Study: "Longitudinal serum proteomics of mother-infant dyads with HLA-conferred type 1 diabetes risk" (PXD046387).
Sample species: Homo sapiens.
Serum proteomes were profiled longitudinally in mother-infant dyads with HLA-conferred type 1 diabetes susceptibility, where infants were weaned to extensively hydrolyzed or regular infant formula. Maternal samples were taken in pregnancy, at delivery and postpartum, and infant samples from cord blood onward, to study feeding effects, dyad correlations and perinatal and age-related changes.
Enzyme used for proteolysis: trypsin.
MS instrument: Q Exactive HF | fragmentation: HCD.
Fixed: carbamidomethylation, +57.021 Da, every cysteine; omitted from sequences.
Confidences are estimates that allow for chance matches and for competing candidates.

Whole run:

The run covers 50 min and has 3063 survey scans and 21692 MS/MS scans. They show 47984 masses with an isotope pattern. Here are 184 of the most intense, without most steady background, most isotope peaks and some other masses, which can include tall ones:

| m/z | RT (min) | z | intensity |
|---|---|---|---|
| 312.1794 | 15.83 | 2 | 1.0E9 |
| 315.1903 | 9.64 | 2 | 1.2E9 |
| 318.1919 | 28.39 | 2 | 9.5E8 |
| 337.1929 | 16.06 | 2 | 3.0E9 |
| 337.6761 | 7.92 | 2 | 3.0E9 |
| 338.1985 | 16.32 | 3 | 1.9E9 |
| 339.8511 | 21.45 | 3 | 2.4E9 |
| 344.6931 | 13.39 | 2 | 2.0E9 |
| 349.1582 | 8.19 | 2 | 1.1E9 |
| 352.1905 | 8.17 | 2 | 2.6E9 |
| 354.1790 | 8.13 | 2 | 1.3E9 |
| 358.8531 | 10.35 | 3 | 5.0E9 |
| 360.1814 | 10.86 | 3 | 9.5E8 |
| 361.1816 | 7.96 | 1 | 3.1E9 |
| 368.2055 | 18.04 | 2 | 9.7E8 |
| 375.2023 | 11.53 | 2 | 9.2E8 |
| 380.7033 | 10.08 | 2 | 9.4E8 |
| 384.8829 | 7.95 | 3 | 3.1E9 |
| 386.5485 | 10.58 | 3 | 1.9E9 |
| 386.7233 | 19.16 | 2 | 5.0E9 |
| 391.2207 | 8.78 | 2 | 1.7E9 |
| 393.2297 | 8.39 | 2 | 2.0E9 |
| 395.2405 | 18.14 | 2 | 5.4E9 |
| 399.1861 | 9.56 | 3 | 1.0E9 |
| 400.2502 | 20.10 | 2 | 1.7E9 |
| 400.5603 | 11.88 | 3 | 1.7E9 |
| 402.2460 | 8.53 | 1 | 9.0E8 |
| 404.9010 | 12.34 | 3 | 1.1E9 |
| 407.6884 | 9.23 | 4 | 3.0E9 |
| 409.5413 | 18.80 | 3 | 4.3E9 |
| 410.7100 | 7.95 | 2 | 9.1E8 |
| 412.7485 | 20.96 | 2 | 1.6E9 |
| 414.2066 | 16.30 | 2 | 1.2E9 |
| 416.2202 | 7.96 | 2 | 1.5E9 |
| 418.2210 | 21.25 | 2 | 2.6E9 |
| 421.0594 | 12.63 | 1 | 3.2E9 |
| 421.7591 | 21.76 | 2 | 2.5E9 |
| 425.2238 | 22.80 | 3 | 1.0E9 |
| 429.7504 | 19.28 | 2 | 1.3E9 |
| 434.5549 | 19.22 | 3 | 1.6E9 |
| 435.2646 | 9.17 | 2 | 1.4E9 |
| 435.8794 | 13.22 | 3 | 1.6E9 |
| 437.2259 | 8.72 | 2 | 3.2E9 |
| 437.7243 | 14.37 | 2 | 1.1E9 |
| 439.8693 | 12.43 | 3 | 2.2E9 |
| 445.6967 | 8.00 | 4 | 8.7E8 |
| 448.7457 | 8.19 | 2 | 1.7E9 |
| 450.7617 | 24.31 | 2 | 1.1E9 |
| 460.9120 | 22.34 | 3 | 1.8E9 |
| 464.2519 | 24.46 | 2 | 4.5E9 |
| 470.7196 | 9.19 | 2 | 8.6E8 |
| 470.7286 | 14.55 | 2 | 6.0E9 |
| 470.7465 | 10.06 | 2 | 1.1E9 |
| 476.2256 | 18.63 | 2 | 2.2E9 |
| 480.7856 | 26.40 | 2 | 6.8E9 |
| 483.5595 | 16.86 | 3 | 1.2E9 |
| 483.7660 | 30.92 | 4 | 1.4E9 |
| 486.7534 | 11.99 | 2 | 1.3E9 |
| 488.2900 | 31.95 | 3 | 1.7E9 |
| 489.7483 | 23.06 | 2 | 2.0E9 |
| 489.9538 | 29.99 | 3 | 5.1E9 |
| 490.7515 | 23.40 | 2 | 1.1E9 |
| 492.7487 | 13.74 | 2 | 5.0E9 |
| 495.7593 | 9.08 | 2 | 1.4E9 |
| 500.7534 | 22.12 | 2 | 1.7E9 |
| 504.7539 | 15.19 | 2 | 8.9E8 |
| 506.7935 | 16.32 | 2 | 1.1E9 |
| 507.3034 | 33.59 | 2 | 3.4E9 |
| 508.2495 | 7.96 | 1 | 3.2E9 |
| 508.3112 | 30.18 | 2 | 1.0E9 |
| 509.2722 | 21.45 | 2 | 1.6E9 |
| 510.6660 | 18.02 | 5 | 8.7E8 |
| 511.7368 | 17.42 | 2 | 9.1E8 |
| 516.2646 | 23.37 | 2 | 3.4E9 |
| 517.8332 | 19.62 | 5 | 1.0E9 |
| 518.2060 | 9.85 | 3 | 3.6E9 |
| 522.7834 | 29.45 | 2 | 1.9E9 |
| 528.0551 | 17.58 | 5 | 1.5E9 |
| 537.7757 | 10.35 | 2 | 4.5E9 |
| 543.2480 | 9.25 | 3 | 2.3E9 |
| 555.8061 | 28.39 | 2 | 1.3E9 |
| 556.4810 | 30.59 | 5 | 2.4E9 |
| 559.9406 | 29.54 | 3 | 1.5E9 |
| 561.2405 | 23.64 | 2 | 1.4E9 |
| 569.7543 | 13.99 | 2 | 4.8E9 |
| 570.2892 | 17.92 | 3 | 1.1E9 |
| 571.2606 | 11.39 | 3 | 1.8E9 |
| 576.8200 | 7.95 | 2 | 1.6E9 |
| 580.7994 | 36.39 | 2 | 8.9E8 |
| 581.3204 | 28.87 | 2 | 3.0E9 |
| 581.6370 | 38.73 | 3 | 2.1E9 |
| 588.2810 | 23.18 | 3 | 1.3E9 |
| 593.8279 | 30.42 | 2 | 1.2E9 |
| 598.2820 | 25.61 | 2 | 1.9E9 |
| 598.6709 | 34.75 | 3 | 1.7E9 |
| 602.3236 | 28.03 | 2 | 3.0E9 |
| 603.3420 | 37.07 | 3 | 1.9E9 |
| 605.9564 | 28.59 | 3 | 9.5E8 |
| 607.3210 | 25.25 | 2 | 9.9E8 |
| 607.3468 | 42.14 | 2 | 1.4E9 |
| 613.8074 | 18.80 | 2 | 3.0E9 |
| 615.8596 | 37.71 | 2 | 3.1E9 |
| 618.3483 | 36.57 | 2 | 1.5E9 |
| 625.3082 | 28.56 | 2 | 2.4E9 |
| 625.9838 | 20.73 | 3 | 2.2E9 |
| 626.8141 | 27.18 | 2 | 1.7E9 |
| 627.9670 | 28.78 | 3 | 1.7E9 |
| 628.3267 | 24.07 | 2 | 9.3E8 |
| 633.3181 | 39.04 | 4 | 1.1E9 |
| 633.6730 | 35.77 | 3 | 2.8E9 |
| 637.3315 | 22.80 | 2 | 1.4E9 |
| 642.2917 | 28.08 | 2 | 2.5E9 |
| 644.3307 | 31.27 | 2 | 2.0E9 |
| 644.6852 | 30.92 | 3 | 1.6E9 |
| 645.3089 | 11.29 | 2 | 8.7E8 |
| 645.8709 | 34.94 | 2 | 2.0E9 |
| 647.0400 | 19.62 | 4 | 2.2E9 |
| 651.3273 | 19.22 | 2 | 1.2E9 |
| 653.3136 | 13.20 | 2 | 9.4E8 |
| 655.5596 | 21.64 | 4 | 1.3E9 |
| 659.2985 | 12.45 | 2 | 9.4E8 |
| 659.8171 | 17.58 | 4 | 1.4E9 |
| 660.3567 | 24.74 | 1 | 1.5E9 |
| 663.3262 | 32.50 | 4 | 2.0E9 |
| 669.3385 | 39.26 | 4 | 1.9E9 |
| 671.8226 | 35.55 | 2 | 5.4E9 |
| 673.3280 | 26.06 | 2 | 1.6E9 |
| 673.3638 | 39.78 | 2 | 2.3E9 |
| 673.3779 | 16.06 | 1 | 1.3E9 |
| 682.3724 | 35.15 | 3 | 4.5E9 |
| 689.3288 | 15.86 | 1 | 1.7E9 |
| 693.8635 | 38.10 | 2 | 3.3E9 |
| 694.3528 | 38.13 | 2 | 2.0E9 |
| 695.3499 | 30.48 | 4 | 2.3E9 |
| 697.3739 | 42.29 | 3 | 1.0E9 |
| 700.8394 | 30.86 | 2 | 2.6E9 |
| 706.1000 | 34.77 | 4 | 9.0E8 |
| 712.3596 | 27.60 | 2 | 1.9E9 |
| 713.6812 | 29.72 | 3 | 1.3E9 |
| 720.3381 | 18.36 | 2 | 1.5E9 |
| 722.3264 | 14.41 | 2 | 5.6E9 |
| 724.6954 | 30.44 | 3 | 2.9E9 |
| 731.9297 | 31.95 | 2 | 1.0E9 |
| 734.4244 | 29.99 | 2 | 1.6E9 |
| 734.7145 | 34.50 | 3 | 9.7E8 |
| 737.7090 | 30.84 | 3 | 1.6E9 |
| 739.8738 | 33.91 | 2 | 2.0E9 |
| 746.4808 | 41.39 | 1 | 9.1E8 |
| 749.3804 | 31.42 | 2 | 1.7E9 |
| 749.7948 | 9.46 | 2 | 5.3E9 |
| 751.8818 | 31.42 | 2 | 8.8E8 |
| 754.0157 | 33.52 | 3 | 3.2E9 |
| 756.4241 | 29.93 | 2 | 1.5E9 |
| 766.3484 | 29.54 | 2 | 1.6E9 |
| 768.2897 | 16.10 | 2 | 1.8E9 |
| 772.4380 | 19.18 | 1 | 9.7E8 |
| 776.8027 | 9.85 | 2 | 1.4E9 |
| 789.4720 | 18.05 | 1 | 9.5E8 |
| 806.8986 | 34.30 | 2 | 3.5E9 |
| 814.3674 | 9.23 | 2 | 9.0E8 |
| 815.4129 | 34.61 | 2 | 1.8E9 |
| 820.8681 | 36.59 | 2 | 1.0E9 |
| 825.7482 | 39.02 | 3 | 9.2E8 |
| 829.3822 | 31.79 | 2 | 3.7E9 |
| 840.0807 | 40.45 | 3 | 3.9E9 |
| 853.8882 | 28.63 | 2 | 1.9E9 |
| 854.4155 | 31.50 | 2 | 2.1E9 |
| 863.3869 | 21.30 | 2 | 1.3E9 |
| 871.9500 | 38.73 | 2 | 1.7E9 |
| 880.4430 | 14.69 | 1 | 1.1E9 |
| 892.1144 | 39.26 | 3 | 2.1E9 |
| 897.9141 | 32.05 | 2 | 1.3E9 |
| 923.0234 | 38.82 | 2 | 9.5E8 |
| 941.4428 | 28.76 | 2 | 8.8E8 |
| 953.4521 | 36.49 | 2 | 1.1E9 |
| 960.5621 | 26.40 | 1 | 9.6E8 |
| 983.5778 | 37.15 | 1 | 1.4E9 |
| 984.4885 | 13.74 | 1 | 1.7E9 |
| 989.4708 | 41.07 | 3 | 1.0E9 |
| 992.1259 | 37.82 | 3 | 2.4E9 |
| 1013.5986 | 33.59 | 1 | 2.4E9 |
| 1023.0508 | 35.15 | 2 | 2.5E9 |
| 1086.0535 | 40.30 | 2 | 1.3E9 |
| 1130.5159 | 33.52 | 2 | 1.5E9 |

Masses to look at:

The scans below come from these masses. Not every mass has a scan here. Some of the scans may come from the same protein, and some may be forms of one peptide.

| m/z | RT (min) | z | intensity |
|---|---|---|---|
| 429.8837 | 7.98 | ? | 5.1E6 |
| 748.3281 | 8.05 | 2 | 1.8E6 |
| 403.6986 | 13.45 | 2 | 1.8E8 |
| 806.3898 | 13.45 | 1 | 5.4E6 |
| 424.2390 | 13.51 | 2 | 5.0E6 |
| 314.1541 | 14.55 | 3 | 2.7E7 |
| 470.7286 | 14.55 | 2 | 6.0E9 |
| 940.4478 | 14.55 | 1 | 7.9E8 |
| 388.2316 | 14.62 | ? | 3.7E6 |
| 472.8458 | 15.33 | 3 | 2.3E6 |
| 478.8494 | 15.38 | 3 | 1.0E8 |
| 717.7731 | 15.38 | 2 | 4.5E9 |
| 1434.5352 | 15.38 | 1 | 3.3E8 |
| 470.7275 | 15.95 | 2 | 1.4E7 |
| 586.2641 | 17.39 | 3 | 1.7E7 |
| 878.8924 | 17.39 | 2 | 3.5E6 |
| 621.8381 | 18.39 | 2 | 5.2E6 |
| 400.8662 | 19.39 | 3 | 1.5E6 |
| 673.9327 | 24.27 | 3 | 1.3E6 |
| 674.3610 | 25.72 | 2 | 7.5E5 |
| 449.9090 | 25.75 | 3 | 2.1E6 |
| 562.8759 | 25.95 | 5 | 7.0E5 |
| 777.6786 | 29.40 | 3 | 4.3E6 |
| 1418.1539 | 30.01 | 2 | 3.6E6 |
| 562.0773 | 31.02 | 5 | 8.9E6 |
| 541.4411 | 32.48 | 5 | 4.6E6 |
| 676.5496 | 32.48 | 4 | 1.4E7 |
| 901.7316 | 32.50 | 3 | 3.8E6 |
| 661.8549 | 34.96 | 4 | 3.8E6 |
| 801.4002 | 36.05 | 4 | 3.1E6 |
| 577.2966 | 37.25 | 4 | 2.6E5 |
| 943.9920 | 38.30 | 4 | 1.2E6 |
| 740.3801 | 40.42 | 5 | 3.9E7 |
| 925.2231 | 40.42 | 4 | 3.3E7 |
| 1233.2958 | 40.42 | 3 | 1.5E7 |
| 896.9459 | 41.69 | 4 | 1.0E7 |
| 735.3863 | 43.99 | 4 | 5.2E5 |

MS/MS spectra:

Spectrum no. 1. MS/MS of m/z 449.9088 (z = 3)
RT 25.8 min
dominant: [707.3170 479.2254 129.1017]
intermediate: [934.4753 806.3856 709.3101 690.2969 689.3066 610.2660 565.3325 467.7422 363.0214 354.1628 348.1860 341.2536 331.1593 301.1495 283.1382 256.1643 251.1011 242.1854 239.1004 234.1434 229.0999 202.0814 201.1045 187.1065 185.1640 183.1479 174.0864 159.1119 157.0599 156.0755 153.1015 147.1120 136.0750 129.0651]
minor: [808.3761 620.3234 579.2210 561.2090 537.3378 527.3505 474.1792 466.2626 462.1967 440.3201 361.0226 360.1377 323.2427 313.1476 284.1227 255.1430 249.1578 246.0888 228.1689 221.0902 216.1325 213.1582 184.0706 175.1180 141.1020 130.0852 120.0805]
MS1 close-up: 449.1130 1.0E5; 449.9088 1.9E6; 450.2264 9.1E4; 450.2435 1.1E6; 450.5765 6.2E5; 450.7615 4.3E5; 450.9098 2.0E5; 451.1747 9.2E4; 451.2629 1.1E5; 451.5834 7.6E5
Candidate peptides:
#1 NSVIKVPMMNSK, probability 0.99
From: Plasma protease C1 inhibitor (SERPING1, P05155)
Explained peaks:
ion	m/z
y1-18	129.10
y1-17	130.09
y1	147.11
internal SV-28	159.11
a2	174.09
b2-18	184.07
internal VI-28	185.16
internal SV	187.11
internal PM-28	201.10
b2	202.08
internal VI	213.16
y2-18	216.13
internal KV	228.17
internal PM	229.10
y2	234.14
internal IK	242.19
internal MN	246.09
b3-18	283.14
b3-17	284.12
b3	301.15
y3-17	331.16
internal VIK	341.25
y3	348.19
y6^2	354.16
internal PMM	360.14
internal VIKV	440.32
y4-17	462.20
y8^2	467.74
internal PMMN	474.18
y4	479.23
internal PMMNS	561.21
y5	610.27
y6-18	689.31
y6-17	690.30
y6	707.32
y7	806.39
y8	934.48

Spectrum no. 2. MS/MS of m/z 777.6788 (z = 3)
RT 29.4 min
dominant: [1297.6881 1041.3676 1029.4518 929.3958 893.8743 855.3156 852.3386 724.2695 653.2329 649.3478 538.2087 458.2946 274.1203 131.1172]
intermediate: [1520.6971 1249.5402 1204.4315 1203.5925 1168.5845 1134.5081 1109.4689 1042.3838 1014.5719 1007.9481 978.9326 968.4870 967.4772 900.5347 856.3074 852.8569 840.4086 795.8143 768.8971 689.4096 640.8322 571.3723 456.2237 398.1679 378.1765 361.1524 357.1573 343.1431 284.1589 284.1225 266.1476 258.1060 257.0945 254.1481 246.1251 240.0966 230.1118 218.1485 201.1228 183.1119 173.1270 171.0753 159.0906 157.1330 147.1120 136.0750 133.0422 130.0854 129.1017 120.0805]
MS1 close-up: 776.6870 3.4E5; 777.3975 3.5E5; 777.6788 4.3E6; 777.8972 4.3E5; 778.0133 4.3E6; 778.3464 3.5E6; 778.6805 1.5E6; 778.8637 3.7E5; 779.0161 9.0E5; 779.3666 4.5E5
Candidate peptides:
#1 LCTVAT(-18.01)LRETYGEMADCCAK, probability 0.70
#2 LCTVATLRET(-18.01)YGEMADCCAK, probability 0.10
#3 LCTVATLRE(-18.01)TYGEMADCCAK, probability 0.05
These differ only in where the modification sits.
From: Albumin (ALB, P02768)
Explained peaks (best match):
ion	m/z
y1-18	129.10
y1-17	130.09
imm C(cam)	133.04
imm Y	136.08
y1	147.11
y2-17	201.12
y2	218.15
a2	246.13
internal VAT(-18.01)	254.15
b2	274.12
b3-18	357.16
y3-17	361.15
y3	378.18
b4-18	456.22
y4	538.21
y5	653.23
y6	724.27
y13^2	795.81
y7	855.32
y15^2	893.87
y16^2	929.40
y17^2	978.93
y18^2	1029.45
y9	1041.37
y19^2	1109.47
y10	1204.43

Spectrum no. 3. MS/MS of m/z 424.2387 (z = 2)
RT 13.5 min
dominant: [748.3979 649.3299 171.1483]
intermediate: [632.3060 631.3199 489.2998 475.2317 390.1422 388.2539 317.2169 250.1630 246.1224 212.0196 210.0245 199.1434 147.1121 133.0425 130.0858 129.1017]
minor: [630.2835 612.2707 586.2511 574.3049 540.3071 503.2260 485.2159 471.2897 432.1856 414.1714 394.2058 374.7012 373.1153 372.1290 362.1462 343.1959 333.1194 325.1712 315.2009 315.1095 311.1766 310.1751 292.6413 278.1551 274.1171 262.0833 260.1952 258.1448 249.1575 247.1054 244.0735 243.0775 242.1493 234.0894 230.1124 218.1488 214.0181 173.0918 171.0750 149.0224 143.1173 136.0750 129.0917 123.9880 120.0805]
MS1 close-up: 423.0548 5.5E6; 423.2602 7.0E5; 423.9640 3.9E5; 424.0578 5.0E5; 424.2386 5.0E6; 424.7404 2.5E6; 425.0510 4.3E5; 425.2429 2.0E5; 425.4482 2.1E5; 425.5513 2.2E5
Candidate peptides:
#1 VVCTAGLK, probability 0.99
From: Pappalysin-1 (PAPPA, Q13219)
Explained peaks:
ion	m/z
y1-18	129.10
y1-17	130.09
imm C(cam)	133.04
y1	147.11
a2	171.15
internal TA	173.09
b2	199.14
internal TAG	230.11
internal CT-28	234.09
internal AGL	242.15
internal CT-18	244.07
y2	260.20
internal CT	262.08
internal CTA-18	315.11
y3	317.22
y6^2	325.17
internal CTA	333.12
internal TAGL	343.20
y7^2	374.70
y4	388.25
internal CTAG	390.14
internal VCTA	432.19
y5-18	471.29
y5	489.30
y6-18	631.32
y6-17	632.31
y6	649.33
y7	748.40

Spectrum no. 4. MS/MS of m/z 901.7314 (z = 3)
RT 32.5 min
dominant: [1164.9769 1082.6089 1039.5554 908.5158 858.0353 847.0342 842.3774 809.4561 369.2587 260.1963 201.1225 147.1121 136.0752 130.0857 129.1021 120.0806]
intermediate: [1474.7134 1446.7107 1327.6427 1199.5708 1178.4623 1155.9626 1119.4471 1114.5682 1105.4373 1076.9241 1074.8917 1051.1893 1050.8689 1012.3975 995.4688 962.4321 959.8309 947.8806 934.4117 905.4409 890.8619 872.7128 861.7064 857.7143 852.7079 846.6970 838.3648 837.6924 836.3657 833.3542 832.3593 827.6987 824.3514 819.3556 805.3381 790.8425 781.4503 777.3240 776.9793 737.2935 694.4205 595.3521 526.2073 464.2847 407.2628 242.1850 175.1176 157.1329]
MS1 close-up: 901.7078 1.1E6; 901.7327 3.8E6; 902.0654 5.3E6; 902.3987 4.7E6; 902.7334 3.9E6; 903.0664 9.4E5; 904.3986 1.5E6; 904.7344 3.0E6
Candidate peptides:
#1 LVRPEVDVMCTAFHDNEETFLK + an iron(III) ion in place of three protons (+52.911 Da) (site open), probability 0.90
From: Albumin (ALB, P02768)
Explained peaks:
ion	m/z
imm F	120.08
y1-18	129.10
y1-17	130.09
y1	147.11
y2-18	242.19
y2	260.20
b3	369.26
y3	407.26
b5	595.35
b6	694.42
a7	781.45
b7	809.46
b8	908.52
b9	1039.56

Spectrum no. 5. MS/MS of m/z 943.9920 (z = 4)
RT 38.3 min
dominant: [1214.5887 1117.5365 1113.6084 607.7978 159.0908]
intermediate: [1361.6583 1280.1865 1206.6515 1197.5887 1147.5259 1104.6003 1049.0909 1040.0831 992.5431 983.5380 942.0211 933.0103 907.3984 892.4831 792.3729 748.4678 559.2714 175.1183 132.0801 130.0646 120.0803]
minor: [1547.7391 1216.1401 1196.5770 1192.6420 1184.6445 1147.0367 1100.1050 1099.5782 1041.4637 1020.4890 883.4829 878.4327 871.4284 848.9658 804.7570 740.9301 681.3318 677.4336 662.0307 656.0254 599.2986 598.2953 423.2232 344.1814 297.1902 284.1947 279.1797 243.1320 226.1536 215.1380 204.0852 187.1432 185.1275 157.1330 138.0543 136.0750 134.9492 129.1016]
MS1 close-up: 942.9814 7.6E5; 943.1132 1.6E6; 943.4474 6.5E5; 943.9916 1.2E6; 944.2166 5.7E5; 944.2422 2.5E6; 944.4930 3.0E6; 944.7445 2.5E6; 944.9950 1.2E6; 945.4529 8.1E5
Candidate peptides:
#1 KPAPVALAPQVLGHTTDSVTLEWFPPIDGHFFER, probability 0.99
From: Pappalysin-1 (PAPPA, Q13219)
Explained peaks:
ion	m/z
imm F	120.08
internal AL-28	157.13
imm W	159.09
y1	175.12
internal AL	185.13
internal TL-28	187.14
internal TL	215.14
b2	226.15
internal LE	243.13
b3-18	279.18
internal VAL	284.19
b3	297.19
internal TLE	344.18
internal PPID	423.22
y9^2	559.27
y4	598.30
y10^2	607.80
b20^3	662.03
b7	677.43
y11^2	681.33
b15^2	740.93
b8	748.47
y6	792.37
b23^3	804.76
b17^2	848.97
b18-18^2	883.48
b18^2	892.48
y7	907.40
b19-18^2	933.01
b19^2	942.02
b20-18^2	983.54
b20^2	992.54
y8	1020.49
b21-18^2	1040.08
b21^2	1049.09
b22-18^2	1104.60
b22^2	1113.61
y9	1117.54
y19^2	1147.04
y10-18	1196.58
b23^2	1206.65
y10	1214.59
b24^2	1280.19
y11	1361.66
y12	1547.74

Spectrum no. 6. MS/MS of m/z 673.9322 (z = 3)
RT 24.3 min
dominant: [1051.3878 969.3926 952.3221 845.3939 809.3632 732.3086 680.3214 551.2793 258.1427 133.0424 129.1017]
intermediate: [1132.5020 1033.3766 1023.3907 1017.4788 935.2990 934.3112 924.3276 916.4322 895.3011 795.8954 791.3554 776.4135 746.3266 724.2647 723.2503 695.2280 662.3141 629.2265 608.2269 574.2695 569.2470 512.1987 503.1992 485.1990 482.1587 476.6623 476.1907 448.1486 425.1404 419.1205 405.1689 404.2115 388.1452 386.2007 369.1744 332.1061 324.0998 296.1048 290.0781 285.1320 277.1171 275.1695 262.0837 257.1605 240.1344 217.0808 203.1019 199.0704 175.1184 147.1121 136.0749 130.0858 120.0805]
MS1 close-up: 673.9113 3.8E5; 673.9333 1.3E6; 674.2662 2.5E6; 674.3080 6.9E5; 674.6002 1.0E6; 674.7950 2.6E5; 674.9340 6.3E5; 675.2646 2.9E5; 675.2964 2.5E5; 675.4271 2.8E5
Candidate peptides:
#1 CYFHDGDGVCEEFEQK, probability 0.99
From: Pappalysin-1 (PAPPA, Q13219)
Explained peaks:
ion	m/z
imm F	120.08
y1-18	129.10
y1-17	130.09
a1	133.04
imm Y	136.07
y1	147.11
y2-18	257.16
y2-17	258.14
internal CE-28	262.08
y2	275.17
internal EF	277.12
internal FH	285.13
internal CE	290.08
a2	296.10
b2	324.10
y3-18	386.20
y3	404.21
internal CEE	419.12
internal HDGD	425.14
b7^2	448.15
y7-18^2	476.19
b8^2	476.66
y7^2	485.20
y4	551.28
b4	608.23
y5-18	662.31
y5	680.32
b5	723.25
y6-18	791.36
y6	809.36
b7	895.30
a8	924.33
b8-18	934.31
b8	952.32
y7	969.39
a9	1023.39
b9-18	1033.38
b9	1051.39

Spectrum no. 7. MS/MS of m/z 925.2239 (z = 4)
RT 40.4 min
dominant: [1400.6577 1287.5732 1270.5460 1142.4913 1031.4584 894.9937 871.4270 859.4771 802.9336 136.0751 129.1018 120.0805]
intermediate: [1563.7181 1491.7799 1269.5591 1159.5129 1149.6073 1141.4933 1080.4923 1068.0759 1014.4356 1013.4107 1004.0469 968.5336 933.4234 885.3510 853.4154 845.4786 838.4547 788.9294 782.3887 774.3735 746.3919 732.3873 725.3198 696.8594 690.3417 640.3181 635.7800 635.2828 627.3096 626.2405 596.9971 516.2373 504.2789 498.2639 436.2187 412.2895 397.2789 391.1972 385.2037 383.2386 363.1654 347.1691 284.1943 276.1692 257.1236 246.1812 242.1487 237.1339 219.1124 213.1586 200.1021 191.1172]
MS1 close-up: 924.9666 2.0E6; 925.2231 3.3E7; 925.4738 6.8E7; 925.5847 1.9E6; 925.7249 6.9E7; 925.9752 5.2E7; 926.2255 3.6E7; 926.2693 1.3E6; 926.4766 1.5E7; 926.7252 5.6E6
Candidate peptides:
#1 FKDLGEENFKALVLIAFAQYLQQCPFEDHVK, probability 0.99
From: Albumin (ALB, P02768)
Explained peaks:
ion	m/z
imm F	120.08
y1-18	129.10
imm Y	136.08
internal AF-28	191.12
internal AQ	200.10
internal LV	213.16
internal AF	219.11
internal HV	237.13
internal LQ	242.15
y2	246.18
internal QQ	257.12
b2	276.17
internal ALV	284.19
internal FAQ	347.17
internal AQY	363.17
y3	383.24
b3	391.20
internal ALVL	397.28
internal KALV	412.29
y7^2	436.22
y4	498.26
b4	504.28
y8^2	516.24
b16^3	597.00
y5	627.31
y10-18^2	635.28
y10-17^2	635.78
b11^2	640.32
b6	690.34
b12^2	696.86
internal PFEDHV	725.32
b13^2	746.39
y6	774.37
b14^2	802.93
y7-18	853.42
b15^2	859.48
y7	871.43
b16^2	894.99
b8	933.42
b17^2	968.53
b18^2	1004.05
y8-17	1014.44
y8	1031.46
b19^2	1068.08
b9	1080.49
y9-17	1142.49
b20^2	1149.61
y9	1159.51
y10-18	1269.56
y10-17	1270.55
y10	1287.57
y11	1400.66
b13	1491.78
y12	1563.72

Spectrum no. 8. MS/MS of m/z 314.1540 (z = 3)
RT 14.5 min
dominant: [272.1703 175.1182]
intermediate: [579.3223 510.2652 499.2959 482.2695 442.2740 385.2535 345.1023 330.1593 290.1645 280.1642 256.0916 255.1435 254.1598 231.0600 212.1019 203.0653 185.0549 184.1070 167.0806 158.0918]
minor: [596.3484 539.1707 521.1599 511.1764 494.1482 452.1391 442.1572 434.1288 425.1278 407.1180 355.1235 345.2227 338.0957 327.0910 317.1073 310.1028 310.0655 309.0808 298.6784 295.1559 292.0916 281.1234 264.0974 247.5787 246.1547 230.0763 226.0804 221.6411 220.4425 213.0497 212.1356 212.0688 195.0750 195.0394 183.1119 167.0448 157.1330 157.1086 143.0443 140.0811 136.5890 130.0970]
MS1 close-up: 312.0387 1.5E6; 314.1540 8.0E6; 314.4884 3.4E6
Candidate peptides:
#1 DDNPNLPR, probability 0.99
From: Albumin (ALB, P02768)
Explained peaks:
ion	m/z
y2^2	136.59
y1-18	157.11
y1-17	158.09
y1	175.12
internal NP-28	184.11
a2	203.07
internal NP	212.10
b2-18	213.05
internal DN	230.08
b2	231.06
y2-18	254.16
y2-17	255.14
y2	272.17
y5-17^2	290.16
y5^2	298.68
a3	317.11
b3-18	327.09
b3	345.10
y3	385.25
b4-17	425.13
b4	442.16
y4-17	482.27
y4	499.30
b5-17	539.17
y5-17	579.32
y5	596.35

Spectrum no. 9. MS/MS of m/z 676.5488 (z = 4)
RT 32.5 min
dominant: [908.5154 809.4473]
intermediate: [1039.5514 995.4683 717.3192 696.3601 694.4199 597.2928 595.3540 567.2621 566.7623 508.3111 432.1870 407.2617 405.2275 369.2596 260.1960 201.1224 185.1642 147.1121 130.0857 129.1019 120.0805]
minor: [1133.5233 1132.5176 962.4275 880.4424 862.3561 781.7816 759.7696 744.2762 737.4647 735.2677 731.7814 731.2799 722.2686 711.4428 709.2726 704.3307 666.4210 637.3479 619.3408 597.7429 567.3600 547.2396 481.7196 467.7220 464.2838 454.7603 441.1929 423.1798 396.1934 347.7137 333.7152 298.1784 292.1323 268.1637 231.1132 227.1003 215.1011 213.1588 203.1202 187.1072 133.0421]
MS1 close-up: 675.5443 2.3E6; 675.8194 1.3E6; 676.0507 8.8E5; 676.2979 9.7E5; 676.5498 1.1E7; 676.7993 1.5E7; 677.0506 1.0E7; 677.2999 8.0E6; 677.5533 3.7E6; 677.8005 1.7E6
Candidate peptides: no confident match

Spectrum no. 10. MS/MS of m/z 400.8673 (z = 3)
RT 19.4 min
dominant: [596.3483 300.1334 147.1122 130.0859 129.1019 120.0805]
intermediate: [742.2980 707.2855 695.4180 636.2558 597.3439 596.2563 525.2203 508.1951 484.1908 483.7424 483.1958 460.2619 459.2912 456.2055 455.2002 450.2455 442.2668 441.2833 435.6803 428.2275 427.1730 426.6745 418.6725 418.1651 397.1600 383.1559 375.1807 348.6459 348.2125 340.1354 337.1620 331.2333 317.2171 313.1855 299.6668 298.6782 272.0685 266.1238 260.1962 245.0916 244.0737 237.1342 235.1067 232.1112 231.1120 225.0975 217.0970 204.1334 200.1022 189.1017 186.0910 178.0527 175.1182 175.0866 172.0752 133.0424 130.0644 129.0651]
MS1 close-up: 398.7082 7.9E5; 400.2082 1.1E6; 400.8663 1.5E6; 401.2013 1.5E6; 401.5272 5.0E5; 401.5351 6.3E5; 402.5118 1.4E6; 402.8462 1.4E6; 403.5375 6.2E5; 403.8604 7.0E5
Candidate peptides:
#1 D(-18.01)FTCVHQALK, probability 0.80
#2 DFT(-18.01)CVHQALK, probability 0.05
These differ only in where the modification sits.
From: Plasma protease C1 inhibitor (SERPING1, P05155)
Explained peaks (best match):
ion	m/z
imm F	120.08
y1-18	129.10
y1-17	130.09
imm C(cam)	133.04
y1	147.11
internal QA	200.10
a2	217.10
internal VH	237.13
b2	245.09
y2	260.20
internal HQ	266.12
y5^2	298.68
internal QAL	313.19
y3	331.23
internal HQA	337.16
y6^2	348.21
b7-18^2	426.67
b7-18^2 iso1	427.17
y7^2	428.23
b7^2	435.68
y4-18	441.28
y4-17	442.27
internal HQAL	450.25
y4	459.29
internal CVHQ	525.22
y5	596.35
y6	695.42
b6	742.30

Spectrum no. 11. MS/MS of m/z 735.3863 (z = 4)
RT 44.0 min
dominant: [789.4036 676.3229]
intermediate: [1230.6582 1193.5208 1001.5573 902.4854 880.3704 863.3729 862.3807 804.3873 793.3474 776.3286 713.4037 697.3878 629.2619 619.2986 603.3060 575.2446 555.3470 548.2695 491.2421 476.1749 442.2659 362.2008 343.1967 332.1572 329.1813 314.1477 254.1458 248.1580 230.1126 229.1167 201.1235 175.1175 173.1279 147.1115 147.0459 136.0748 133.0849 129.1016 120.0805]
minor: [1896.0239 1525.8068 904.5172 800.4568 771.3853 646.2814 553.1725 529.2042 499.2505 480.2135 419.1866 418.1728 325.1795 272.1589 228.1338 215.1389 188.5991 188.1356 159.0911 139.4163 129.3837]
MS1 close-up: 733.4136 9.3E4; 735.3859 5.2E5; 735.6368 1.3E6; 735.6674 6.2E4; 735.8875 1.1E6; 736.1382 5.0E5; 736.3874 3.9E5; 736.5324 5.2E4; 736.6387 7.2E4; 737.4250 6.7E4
Candidate peptides:
#1 VETNMAFSPFSIASLLTQVLLGAGENTK, probability 0.99
From: Plasma protease C1 inhibitor (SERPING1, P05155)
Explained peaks:
ion	m/z
imm F	120.08
y1-18	129.10
y1	147.11
a2	201.12
internal LT	215.14
internal QV	228.13
b2	229.12
internal TQ	230.11
y2	248.16
internal SIA-18	254.15
internal SIA	272.16
internal FSP-18	314.15
internal TQV	329.18
internal FSP	332.16
internal LTQ	343.20
y3	362.20
internal TNMA	418.17
internal SPFS	419.19
internal LTQV	442.27
internal ETNM	476.17
y4	491.24
b5	575.24
internal PFSIAS	603.31
y6	619.30
b6	646.28
y7	676.32
b7-17	776.33
y8	789.40
b7	793.35
y9	902.49
y10	1001.56
b11-18	1193.52
y12	1230.66

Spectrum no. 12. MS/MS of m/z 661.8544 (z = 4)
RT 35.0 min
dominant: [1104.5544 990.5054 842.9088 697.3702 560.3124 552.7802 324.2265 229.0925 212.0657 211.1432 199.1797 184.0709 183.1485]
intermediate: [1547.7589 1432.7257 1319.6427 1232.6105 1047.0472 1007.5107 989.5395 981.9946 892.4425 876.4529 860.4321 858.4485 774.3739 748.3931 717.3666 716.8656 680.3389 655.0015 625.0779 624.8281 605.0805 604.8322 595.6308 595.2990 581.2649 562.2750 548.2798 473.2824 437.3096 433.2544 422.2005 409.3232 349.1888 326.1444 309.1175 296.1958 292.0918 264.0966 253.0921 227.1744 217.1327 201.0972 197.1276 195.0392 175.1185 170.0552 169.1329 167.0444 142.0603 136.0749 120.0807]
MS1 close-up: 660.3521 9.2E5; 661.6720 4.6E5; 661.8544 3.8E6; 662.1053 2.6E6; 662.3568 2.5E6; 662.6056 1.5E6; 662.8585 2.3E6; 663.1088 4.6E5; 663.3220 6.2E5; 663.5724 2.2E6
Candidate peptides:
#1 NNPLIIPVVHDLSQPFYHSQAVR, probability 0.99
From: Pappalysin-1 (PAPPA, Q13219)
Explained peaks:
ion	m/z
imm F	120.08
imm Y	136.07
internal PV-28	169.13
y1	175.12
internal PL-28	183.15
internal PV	197.13
internal LI-28	199.18
a2	201.10
internal PL	211.14
b2-17	212.07
internal LI	227.17
b2	229.09
internal HD	253.09
internal PVV	296.20
b3-17	309.12
internal PLI	324.23
b3	326.14
y6^2	349.19
b4-17	422.20
internal PVVH	433.25
internal PLII	437.31
y4	473.28
internal PVVHD	548.28
y9^2	552.78
y5	560.31
y14^3	562.28
y15^3	595.30
y15^3 iso1	595.63
y21^4	604.83
y21^4 iso1	605.08
y6-17	680.34
y6	697.37
y12^2	716.87
y12^2 iso1	717.37
y13^2	774.37
y14^2	842.91
y7	860.43
y15^2	892.44
y17-17^2	981.99
y17^2	990.51
y18^2	1047.05
y9	1104.55
y10	1232.61
y11	1319.64
y12	1432.73
y13	1547.76

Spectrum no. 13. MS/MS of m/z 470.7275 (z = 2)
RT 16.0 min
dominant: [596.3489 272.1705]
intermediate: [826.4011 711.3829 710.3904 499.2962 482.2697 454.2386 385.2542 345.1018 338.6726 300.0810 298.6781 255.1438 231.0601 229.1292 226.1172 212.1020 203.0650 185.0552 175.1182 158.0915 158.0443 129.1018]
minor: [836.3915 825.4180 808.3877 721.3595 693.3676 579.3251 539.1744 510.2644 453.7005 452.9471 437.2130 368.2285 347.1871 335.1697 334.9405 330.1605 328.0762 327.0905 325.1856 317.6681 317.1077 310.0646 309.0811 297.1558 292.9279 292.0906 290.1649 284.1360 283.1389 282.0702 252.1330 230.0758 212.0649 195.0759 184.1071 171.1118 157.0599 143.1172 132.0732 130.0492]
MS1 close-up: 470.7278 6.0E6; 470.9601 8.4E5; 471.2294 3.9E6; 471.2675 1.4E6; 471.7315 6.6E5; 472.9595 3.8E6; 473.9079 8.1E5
The same neutral mass as scan 8, at another charge, but 2 min later. Recurring here: that scan's b2, b3, y1, y2, y3, y4, y5 and y5^2.
Candidate peptides:
#1 DDNPNLPR, probability 0.99
From: Albumin (ALB, P02768)
Explained peaks:
ion	m/z
y1-17	158.09
y1	175.12
internal NP-28	184.11
a2	203.07
internal NP	212.10
internal DN	230.08
b2	231.06
y2-17	255.14
y2	272.17
y5-17^2	290.16
y5^2	298.68
a3	317.11
internal PNL	325.19
b3-18	327.09
b3-17	328.08
b3	345.10
y6-17^2	347.19
y3-17	368.23
y3	385.25
y4-17	482.27
y4	499.30
b5-17	539.17
y5-17	579.33
y5	596.35
y6-17	693.37
y6	710.39
y7-17	808.39
y7	825.42

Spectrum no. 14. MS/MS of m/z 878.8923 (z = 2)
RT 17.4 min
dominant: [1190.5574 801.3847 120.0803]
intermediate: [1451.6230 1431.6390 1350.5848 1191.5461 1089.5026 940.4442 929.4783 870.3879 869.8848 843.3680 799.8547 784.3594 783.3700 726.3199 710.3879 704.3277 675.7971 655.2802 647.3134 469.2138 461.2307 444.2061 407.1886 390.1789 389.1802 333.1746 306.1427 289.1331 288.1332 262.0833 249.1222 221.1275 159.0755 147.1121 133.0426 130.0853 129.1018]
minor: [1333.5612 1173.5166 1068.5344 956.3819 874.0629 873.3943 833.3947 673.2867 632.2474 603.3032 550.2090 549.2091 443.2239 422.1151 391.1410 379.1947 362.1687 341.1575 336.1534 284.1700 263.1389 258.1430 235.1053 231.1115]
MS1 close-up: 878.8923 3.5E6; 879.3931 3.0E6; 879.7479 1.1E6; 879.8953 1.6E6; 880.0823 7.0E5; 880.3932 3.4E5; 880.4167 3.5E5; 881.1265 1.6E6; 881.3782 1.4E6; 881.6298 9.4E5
Candidate peptides:
#1 ASFTCTCKPGWQGEK, probability 0.99
From: Vitamin K-dependent protein S (PROS1, P07225)
Explained peaks:
ion	m/z
imm F	120.08
y1-18	129.10
y1-17	130.09
imm C(cam)	133.04
y1	147.11
b2	159.08
internal FT-28	221.13
internal FT-18	231.11
internal SF	235.11
internal FT	249.12
y2-18	258.14
internal TC	262.08
b3-18	288.13
internal CK	289.13
b3	306.14
y3	333.17
internal SFT	336.15
internal PGW	341.16
a4	379.19
b4-18	389.18
internal TCK	390.18
b4	407.19
internal CTC	422.12
y4-18	443.22
y4-17	444.21
y4	461.23
internal PGWQ	469.21
b5-18	549.21
internal CTCK	550.21
y5	647.31
internal PGWQGE	655.28
y11^2	675.80
y6	704.33
y12^2	726.32
y7-18	783.37
y7-17	784.36
y13^2	799.85
y7	801.38
y14^2	843.37
precursor-18^2	869.88
precursor-18^2 iso1	870.39
y8	929.48
b8	956.38
y9	1089.50
y10-17	1173.52
y10	1190.56
y11-17	1333.56
y11	1350.58
y12	1451.62

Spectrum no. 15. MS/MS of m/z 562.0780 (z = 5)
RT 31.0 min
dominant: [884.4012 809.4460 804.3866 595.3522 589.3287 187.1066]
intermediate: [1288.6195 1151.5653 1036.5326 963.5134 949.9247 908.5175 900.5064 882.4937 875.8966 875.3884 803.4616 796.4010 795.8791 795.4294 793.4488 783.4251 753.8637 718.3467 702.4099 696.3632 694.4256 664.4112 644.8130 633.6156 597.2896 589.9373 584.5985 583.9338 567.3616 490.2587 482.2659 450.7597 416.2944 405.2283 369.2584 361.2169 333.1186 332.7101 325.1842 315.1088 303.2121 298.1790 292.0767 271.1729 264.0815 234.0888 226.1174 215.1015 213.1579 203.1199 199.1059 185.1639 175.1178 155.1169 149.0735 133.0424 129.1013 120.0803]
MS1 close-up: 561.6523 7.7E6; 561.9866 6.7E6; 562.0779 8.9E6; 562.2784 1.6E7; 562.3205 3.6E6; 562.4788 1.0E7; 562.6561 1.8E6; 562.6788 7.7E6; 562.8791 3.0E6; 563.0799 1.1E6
Candidate peptides:
#1 LVRPEVDVMCTAFHDNEETFLK(+27.99)K, probability 0.45
#2 LVRPEVDVMCTAFHDNEET(+27.99)FLKK, probability 0.25
#3 LVRPEVDVMCTAFHDNEETFLKK(+27.99), probability 0.15
These differ only in where the modification sits.
From: Albumin (ALB, P02768)
Explained peaks (best match):
ion	m/z
imm F	120.08
y1-18	129.10
imm C(cam)	133.04
a2	185.16
internal VD-28	187.11
b2	213.16
internal VD	215.10
internal MC-28	264.08
internal MC	292.08
b5^2	298.18
y5^2	332.71
b3	369.26
b7^2	405.23
y3	416.29
a5	567.36
y14^3	589.94
b5	595.35
y15^3	633.62
y10^2	644.81
y5	664.41
b6	694.43
y11^2	718.35
y12^2	753.86
y6	793.45
y13-17^2	795.88
y13^2	804.39
b7	809.45
y14-18^2	875.39
y14-17^2	875.90
y14^2	884.40
b8	908.52
y15^2	949.92
y8	1036.53
y9	1151.57
y10	1288.62

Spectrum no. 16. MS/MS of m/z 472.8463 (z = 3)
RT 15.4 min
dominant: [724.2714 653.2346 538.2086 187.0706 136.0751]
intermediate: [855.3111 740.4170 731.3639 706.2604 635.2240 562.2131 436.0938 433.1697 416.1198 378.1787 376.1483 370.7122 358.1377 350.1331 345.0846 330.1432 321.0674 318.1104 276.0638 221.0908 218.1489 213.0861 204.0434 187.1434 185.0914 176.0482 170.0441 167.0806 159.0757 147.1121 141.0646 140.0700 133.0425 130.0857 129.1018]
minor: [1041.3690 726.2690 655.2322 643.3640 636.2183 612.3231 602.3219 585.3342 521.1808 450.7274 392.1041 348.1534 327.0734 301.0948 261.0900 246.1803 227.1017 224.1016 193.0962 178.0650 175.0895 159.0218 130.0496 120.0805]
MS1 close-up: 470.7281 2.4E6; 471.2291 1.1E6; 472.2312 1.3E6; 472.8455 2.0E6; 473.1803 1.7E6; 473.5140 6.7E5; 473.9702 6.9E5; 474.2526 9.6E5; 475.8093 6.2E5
Candidate peptides:
#1 ET(-18.01)YGEMADCCAK, probability 0.50
#2 ETYGE(-18.01)MADCCAK, probability 0.20
#3 E(-18.01)TYGEMADCCAK, probability 0.20
These differ only in where the modification sits.
From: Albumin (ALB, P02768)
Explained peaks (best match):
ion	m/z
y1-18	129.10
y1-17	130.09
imm C(cam)	133.04
imm Y	136.08
y1	147.11
internal GE-28	159.08
a2	185.09
internal GE	187.07
internal YG-28	193.10
b2	213.09
y2	218.15
internal YG	221.09
internal EM	261.09
internal DC	276.06
internal GEM	318.11
internal CC	321.07
a3	348.15
internal YGE	350.13
b3-18	358.14
b3	376.15
y3	378.18
internal CCA	392.10
b4	433.17
internal DCC	436.09
y4-17	521.18
y4	538.21
b5	562.21
y5-18	635.22
y5	653.23
y6-18	706.26
y6	724.27
y7	855.31
y9	1041.37

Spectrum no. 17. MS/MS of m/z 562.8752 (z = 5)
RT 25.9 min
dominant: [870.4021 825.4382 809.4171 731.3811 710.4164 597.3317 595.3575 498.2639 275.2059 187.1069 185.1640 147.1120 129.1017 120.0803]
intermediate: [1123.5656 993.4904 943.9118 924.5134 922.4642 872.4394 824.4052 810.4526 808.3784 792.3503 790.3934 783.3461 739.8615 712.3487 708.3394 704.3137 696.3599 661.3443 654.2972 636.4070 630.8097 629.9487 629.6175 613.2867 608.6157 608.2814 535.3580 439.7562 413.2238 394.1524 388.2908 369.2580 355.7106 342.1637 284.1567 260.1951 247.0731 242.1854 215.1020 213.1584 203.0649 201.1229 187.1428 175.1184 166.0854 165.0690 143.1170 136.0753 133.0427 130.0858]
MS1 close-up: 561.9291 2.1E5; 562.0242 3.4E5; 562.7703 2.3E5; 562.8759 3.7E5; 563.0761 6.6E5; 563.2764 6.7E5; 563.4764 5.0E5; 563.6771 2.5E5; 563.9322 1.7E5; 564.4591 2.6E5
Candidate peptides:
#1 LVRP(+15.99)EVDVM(+15.99)CTAFHDNEETFLKK, probability 0.45
#2 anything else, probability 0.55
From: Albumin (ALB, P02768), if the peptide is right
Explained peaks:
ion	m/z
imm F	120.08
y1-18	129.10
y1-17	130.09
imm C(cam)	133.04
y1	147.11
a2	185.16
b2	213.16
y2	275.21
internal P(+15.99)EV	342.16
b6^2	355.71
b3	369.26
y3	388.29
b7^2	413.22
internal VRP(+15.99)E	498.26
y4	535.36
y15^3	629.62
y15^3 iso1	629.95
y10^2	630.81
y5	636.41
b6	710.42
y12^2	739.86
y13^2	790.39
b7	825.44
y14^2	870.40
b8	924.51
y15^2	943.91
y9	1123.57

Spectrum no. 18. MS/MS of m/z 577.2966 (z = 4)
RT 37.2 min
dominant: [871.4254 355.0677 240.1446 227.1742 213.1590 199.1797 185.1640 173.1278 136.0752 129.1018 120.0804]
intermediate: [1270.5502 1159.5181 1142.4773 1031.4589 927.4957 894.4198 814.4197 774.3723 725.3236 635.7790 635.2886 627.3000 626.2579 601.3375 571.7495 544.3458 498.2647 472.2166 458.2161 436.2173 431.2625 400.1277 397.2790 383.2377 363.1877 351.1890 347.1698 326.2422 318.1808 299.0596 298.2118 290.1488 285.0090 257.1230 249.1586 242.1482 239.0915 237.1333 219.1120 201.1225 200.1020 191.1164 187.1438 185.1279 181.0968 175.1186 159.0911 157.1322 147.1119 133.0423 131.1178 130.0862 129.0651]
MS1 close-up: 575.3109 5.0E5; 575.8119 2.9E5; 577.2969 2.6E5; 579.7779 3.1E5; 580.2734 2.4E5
Against scan 7, the neutral mass is about 1391.71 Da lighter. The peaks in common include scan 7's y3, y4, y5, y6, y7, y7^2, y8 and y9.
Candidate peptides:
#1 VLIAFAQYLQQCPFEDHVK, probability 0.99
From: Albumin (ALB, P02768)
Explained peaks:
ion	m/z
imm F	120.08
y1-18	129.10
y1-17	130.09
imm C(cam)	133.04
imm Y	136.08
y1	147.11
internal IA-28	157.13
internal IA	185.13
a2	185.16
internal AF-28	191.12
internal LI-28	199.18
internal AQ	200.10
b2	213.16
internal AF	219.11
internal LI	227.17
internal HV	237.13
internal LQ	242.15
internal QQ	257.12
internal AFA	290.15
internal LIA	298.21
b3	326.24
internal FAQ	347.17
y3	383.24
b4	397.28
y7^2	436.22
y4	498.26
b5	544.35
y9-17^2	571.75
internal PFEDH	626.26
y5	627.30
y10-18^2	635.29
y10-17^2	635.78
internal PFEDHV	725.32
y6	774.37
y7	871.43
y8	1031.46
y9-17	1142.48
y9	1159.52
y10-17	1270.55

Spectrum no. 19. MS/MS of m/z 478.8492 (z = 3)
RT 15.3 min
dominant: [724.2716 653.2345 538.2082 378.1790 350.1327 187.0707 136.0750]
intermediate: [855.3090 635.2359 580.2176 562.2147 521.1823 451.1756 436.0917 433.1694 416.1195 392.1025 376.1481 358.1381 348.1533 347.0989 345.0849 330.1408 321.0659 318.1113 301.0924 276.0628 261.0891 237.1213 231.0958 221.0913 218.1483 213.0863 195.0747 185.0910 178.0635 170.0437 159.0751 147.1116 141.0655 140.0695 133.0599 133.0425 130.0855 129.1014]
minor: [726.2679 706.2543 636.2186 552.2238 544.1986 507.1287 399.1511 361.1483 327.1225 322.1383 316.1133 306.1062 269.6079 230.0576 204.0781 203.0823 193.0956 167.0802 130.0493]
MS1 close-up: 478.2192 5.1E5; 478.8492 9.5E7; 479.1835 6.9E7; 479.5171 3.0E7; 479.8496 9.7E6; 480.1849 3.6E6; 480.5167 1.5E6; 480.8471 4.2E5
Candidate peptides:
#1 ETYGEMADCCAK, probability 0.99
From: Albumin (ALB, P02768)
Explained peaks:
ion	m/z
y1-18	129.10
y1-17	130.09
imm C(cam)	133.04
imm Y	136.08
y1	147.11
internal GE-28	159.08
internal GE	187.07
internal YG-28	193.10
internal MA	203.08
b2-18	213.09
y2	218.15
internal YG	221.09
b2	231.10
internal EM	261.09
y4^2	269.61
internal DC	276.06
y5-18^2	318.11
internal CC	321.07
internal TYG	322.14
y5^2	327.12
internal ADC	347.10
internal YGE	350.13
y3-17	361.15
b3-18	376.15
y3	378.18
internal CCA	392.10
b4-18	433.17
internal DCC	436.09
b4	451.18
internal ADCC	507.13
y4-17	521.18
y4	538.21
a5	552.22
b5-18	562.21
b5	580.22
y5	653.23
y6-18	706.25
y6	724.27
y7	855.31

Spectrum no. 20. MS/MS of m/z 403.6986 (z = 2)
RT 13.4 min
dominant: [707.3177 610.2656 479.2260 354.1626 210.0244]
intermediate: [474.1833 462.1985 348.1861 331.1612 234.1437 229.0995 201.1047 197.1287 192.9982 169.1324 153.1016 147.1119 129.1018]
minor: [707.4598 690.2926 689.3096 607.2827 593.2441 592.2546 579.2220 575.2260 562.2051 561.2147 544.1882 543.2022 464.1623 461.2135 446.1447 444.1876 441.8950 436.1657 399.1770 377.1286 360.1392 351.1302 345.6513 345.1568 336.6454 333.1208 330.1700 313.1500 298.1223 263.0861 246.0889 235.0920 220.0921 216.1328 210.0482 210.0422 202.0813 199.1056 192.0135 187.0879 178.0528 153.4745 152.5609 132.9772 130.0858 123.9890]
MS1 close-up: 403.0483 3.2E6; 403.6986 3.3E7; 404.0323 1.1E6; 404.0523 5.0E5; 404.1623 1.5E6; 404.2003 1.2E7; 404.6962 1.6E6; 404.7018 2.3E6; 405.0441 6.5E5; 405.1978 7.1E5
Compared with scan 1, the neutral mass is about 541.32 Da lighter. The peaks in common include scan 1's y1, y2, y3, y4, y5, y6 and y6^2.
Candidate peptides:
#1 VPMMNSK, probability 0.99
From: Plasma protease C1 inhibitor (SERPING1, P05155)
Explained peaks:
ion	m/z
y1-18	129.10
y1-17	130.09
y1	147.11
a2	169.13
b2	197.13
internal PM-28	201.10
internal NS	202.08
y2-18	216.13
internal PM	229.10
y2	234.14
internal MM-28	235.09
internal MN	246.09
internal MM	263.09
y3-17	331.16
internal MNS	333.12
y6-18^2	345.16
y6-17^2	345.65
y3	348.19
y6^2	354.16
internal PMM	360.14
internal MMN	377.13
y4-18	461.21
y4-17	462.20
internal MMNS	464.16
internal PMMN	474.18
y4	479.23
internal PMMNS	561.21
y5-18	592.25
y5-17	593.24
y5	610.27
y6-18	689.31
y6-17	690.29
y6	707.32

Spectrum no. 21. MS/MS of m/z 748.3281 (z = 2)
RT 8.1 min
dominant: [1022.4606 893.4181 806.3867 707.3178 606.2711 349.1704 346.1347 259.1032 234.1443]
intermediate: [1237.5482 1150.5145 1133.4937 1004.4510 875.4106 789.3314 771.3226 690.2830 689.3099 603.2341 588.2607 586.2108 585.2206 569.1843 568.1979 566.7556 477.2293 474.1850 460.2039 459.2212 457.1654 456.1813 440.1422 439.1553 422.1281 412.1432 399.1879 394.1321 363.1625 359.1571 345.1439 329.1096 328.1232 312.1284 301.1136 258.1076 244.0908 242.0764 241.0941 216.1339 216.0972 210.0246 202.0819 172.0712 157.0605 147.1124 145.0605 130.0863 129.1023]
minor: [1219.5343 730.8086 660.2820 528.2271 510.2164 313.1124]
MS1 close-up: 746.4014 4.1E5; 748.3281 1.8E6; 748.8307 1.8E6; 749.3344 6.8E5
Candidate peptides:
#1 SGNSQESVTEQDSK, probability 0.99
From: Immunoglobulin kappa light chain (P0DOX7) (or a close relative)
Explained peaks:
ion	m/z
y1-18	129.10
y1-17	130.09
b2	145.06
y1	147.11
internal GN	172.07
internal NS	202.08
internal SQ	216.10
y2-18	216.13
y2	234.14
b3-18	241.09
b3-17	242.08
internal QD	244.09
internal QE	258.11
b3	259.10
b4-18	328.12
b4-17	329.11
b4	346.13
y3	349.17
internal TEQ	359.16
b5-18	456.18
b5-17	457.17
y4-18	459.22
y4-17	460.20
internal TEQD	474.19
y4	477.23
y10-18^2	566.76
b6-18	585.22
b6-17	586.21
y5-18	588.26
b6	603.23
y5	606.27
y6-18	689.31
y6	707.32
b8-18	771.32
b8	789.33
y7	806.39
y8-18	875.41
y8	893.42
y9-18	1004.45
y9	1022.46
y10-17	1133.49
y10	1150.51
y11-18	1219.53
y11	1237.55

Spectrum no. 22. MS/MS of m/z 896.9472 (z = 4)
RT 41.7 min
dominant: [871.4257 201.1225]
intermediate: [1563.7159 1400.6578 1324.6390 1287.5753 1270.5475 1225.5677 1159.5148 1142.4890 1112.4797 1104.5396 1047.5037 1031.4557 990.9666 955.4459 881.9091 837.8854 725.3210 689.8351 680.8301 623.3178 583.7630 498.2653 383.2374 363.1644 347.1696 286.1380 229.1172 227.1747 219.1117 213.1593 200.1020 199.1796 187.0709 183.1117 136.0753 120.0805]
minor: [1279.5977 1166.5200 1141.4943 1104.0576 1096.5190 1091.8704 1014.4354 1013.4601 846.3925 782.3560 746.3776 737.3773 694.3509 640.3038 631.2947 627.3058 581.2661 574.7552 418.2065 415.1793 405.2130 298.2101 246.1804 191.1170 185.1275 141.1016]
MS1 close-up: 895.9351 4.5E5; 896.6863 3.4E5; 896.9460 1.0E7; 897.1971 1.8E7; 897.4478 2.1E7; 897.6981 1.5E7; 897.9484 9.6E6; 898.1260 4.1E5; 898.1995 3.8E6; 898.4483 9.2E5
Relative to scan 7, this peptide measures about 113.11 Da lighter. The peaks in common include scan 7's y4, y5, y7, y8, y9, y10, y11 and y12. Moved by the same mass, divided by the ion's charge: that scan's b11^2 to 583.76 (b9^2 here), b12^2 to 640.30 (b10^2 here), b13^2 to 689.84 (b11^2 here), b14^2 to 746.38 (b12^2 here).
Candidate peptides:
#1 DLGEENFK(+162.05)ALVLIAFAQYLQQCPFEDHVK, probability 0.80
#2 anything else, probability 0.20
From: Albumin (ALB, P02768), if the peptide is right
Explained peaks:
ion	m/z
imm F	120.08
imm Y	136.08
internal AL	185.13
internal GE	187.07
internal AF-28	191.12
internal LI-28	199.18
internal AQ	200.10
a2	201.12
internal LV	213.16
internal AF	219.11
internal LI	227.17
b2	229.12
y2	246.18
b3	286.14
internal LIA	298.21
internal FAQ	347.17
internal AQY	363.16
y3	383.24
internal QYL	405.21
b4	415.18
internal AFAQ	418.21
y4	498.27
b9-18^2	574.76
b9^2	583.76
y5	627.31
b10-18^2	631.29
b10^2	640.30
b11-18^2	680.83
b11^2	689.84
internal PFEDHV	725.32
b12-18^2	737.38
b12^2	746.38
y12^2	782.36
y13-17^2	837.89
y13^2	846.39
y7	871.43
y14^2	881.91
y15^2	955.45
y16^2	990.97
y8-17	1014.44
y8	1031.46
y17^2	1047.50
y9-18	1141.49
y9-17	1142.49
y9	1159.51
b9	1166.52
y10-17	1270.55
b10	1279.60
y10	1287.58
y11	1400.66
y12	1563.72

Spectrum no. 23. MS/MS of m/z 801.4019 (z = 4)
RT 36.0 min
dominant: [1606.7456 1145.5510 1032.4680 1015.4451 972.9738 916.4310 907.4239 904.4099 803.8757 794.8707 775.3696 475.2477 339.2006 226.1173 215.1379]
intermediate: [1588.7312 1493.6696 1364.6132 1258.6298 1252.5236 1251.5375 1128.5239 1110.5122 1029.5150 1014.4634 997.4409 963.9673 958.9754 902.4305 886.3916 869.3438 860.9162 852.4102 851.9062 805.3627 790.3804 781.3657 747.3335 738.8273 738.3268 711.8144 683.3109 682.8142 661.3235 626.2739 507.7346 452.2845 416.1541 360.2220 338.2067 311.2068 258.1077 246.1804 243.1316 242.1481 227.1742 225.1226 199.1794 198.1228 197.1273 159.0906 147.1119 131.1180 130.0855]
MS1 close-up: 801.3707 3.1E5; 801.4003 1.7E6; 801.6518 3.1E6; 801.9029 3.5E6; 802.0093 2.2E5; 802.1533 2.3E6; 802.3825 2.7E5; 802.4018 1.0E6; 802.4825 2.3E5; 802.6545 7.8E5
Candidate peptides:
#1 EILSDMETHGAHTALPQLLLQENWDNVK, probability 0.99
From: Pappalysin-1 (PAPPA, Q13219)
Explained peaks:
ion	m/z
y1-17	130.09
y1	147.11
imm W	159.09
internal PQ-28	198.12
internal IL-28	199.18
a2	215.14
b2-18	225.12
internal PQ	226.12
internal IL	227.17
internal QL	242.15
b2	243.13
y2	246.18
internal QE	258.11
b3-18	338.21
internal LPQ	339.20
y3	360.22
internal NWD	416.15
internal LPQL	452.28
y4	475.25
y8-18^2	507.73
y5	661.32
b13^2	711.81
b14-18^2	738.33
b14-18^2 iso1	738.83
b14^2	747.33
y6	775.37
b15-18^2	794.87
b15^2	803.88
y7-18	886.39
y7	904.41
b17-18^2	907.42
b17^2	916.43
b18-18^2	963.97
b18^2	972.97
y8-18	1014.46
y8-17	1015.45
b19^2	1029.52
y8	1032.47
y9-17	1128.52
y9	1145.55
y10	1258.63
b14	1493.67
b15-18	1588.73
b15	1606.75

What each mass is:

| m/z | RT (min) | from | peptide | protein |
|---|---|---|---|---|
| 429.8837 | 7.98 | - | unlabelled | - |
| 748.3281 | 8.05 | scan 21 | SGNSQESVTEQDSK | Immunoglobulin kappa light chain (P0DOX7) (or a close relative) |
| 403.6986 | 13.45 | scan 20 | VPMMNSK | SERPING1 |
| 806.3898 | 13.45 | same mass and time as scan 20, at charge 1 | VPMMNSK | SERPING1 |
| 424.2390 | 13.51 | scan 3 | VVCTAGLK | PAPPA |
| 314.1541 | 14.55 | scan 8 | DDNPNLPR | ALB |
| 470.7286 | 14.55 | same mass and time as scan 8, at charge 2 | DDNPNLPR | ALB |
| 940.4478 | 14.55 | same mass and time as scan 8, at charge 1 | DDNPNLPR | ALB |
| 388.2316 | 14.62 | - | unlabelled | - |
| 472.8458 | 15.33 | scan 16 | ET(-18.01)YGEMADCCAK (site uncertain) | ALB |
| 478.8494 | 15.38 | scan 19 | ETYGEMADCCAK | ALB |
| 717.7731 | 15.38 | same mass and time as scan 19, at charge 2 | ETYGEMADCCAK | ALB |
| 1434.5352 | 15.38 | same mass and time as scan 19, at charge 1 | ETYGEMADCCAK | ALB |
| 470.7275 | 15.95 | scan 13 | DDNPNLPR | ALB |
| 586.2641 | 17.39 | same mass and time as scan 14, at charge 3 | ASFTCTCKPGWQGEK | PROS1 |
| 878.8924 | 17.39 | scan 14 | ASFTCTCKPGWQGEK | PROS1 |
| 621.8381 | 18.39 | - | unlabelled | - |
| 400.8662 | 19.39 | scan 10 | D(-18.01)FTCVHQALK (site uncertain) | SERPING1 |
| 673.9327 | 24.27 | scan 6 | CYFHDGDGVCEEFEQK | PAPPA |
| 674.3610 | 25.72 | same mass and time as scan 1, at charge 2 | NSVIKVPMMNSK | SERPING1 |
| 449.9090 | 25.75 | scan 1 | NSVIKVPMMNSK | SERPING1 |
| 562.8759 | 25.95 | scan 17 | LVRP(+15.99)EVDVM(+15.99)CTAFHDNEETFLKK (only a guess) | ALB, if the peptide is right |
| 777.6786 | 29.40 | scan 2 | LCTVAT(-18.01)LRETYGEMADCCAK (site uncertain) | ALB |
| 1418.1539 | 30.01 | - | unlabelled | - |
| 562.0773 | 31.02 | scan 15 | LVRPEVDVMCTAFHDNEETFLK(+27.99)K (site uncertain) | ALB |
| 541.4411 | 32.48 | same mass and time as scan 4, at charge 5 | LVRPEVDVMCTAFHDNEETFLK, carrying an iron(III) ion in place of three protons (+52.911 Da) at an undetermined site | ALB |
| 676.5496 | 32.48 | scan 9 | unlabelled | - |
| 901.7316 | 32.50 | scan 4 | LVRPEVDVMCTAFHDNEETFLK plus an iron(III) ion in place of three protons (+52.911 Da), site not determined | ALB |
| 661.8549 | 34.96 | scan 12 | NNPLIIPVVHDLSQPFYHSQAVR | PAPPA |
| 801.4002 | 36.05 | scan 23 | EILSDMETHGAHTALPQLLLQENWDNVK | PAPPA |
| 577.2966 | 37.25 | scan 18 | VLIAFAQYLQQCPFEDHVK | ALB |
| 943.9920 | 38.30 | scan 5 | KPAPVALAPQVLGHTTDSVTLEWFPPIDGHFFER | PAPPA |
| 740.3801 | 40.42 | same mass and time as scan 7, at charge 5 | FKDLGEENFKALVLIAFAQYLQQCPFEDHVK | ALB |
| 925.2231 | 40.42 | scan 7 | FKDLGEENFKALVLIAFAQYLQQCPFEDHVK | ALB |
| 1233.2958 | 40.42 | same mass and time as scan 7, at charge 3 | FKDLGEENFKALVLIAFAQYLQQCPFEDHVK | ALB |
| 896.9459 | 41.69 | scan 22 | DLGEENFK(+162.05)ALVLIAFAQYLQQCPFEDHVK (uncertain) | ALB, if the peptide is right |
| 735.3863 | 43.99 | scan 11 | VETNMAFSPFSIASLLTQVLLGAGENTK | SERPING1 |

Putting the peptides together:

- Scans 1, 10, 11 and 20: 4 peptides of Plasma protease C1 inhibitor (SERPING1, P05155). These scans cover residues 163-190, 202-211 and 317-328 of its 500 residues.
- Scans 2, 4, 7, 8, 13, 15, 16, 18 and 19: 7 peptides of Albumin (ALB, P02768). These scans cover residues 35-65, 98-117 and 131-161 of its 609 residues. Scans 17 and 22 may belong here too.
- Scans 3, 5, 6, 12 and 23: 5 peptides of Pappalysin-1 (PAPPA, Q13219). These scans cover residues 267-294, 671-704, 990-1005, 1141-1163 and 1537-1544 of its 1627 residues.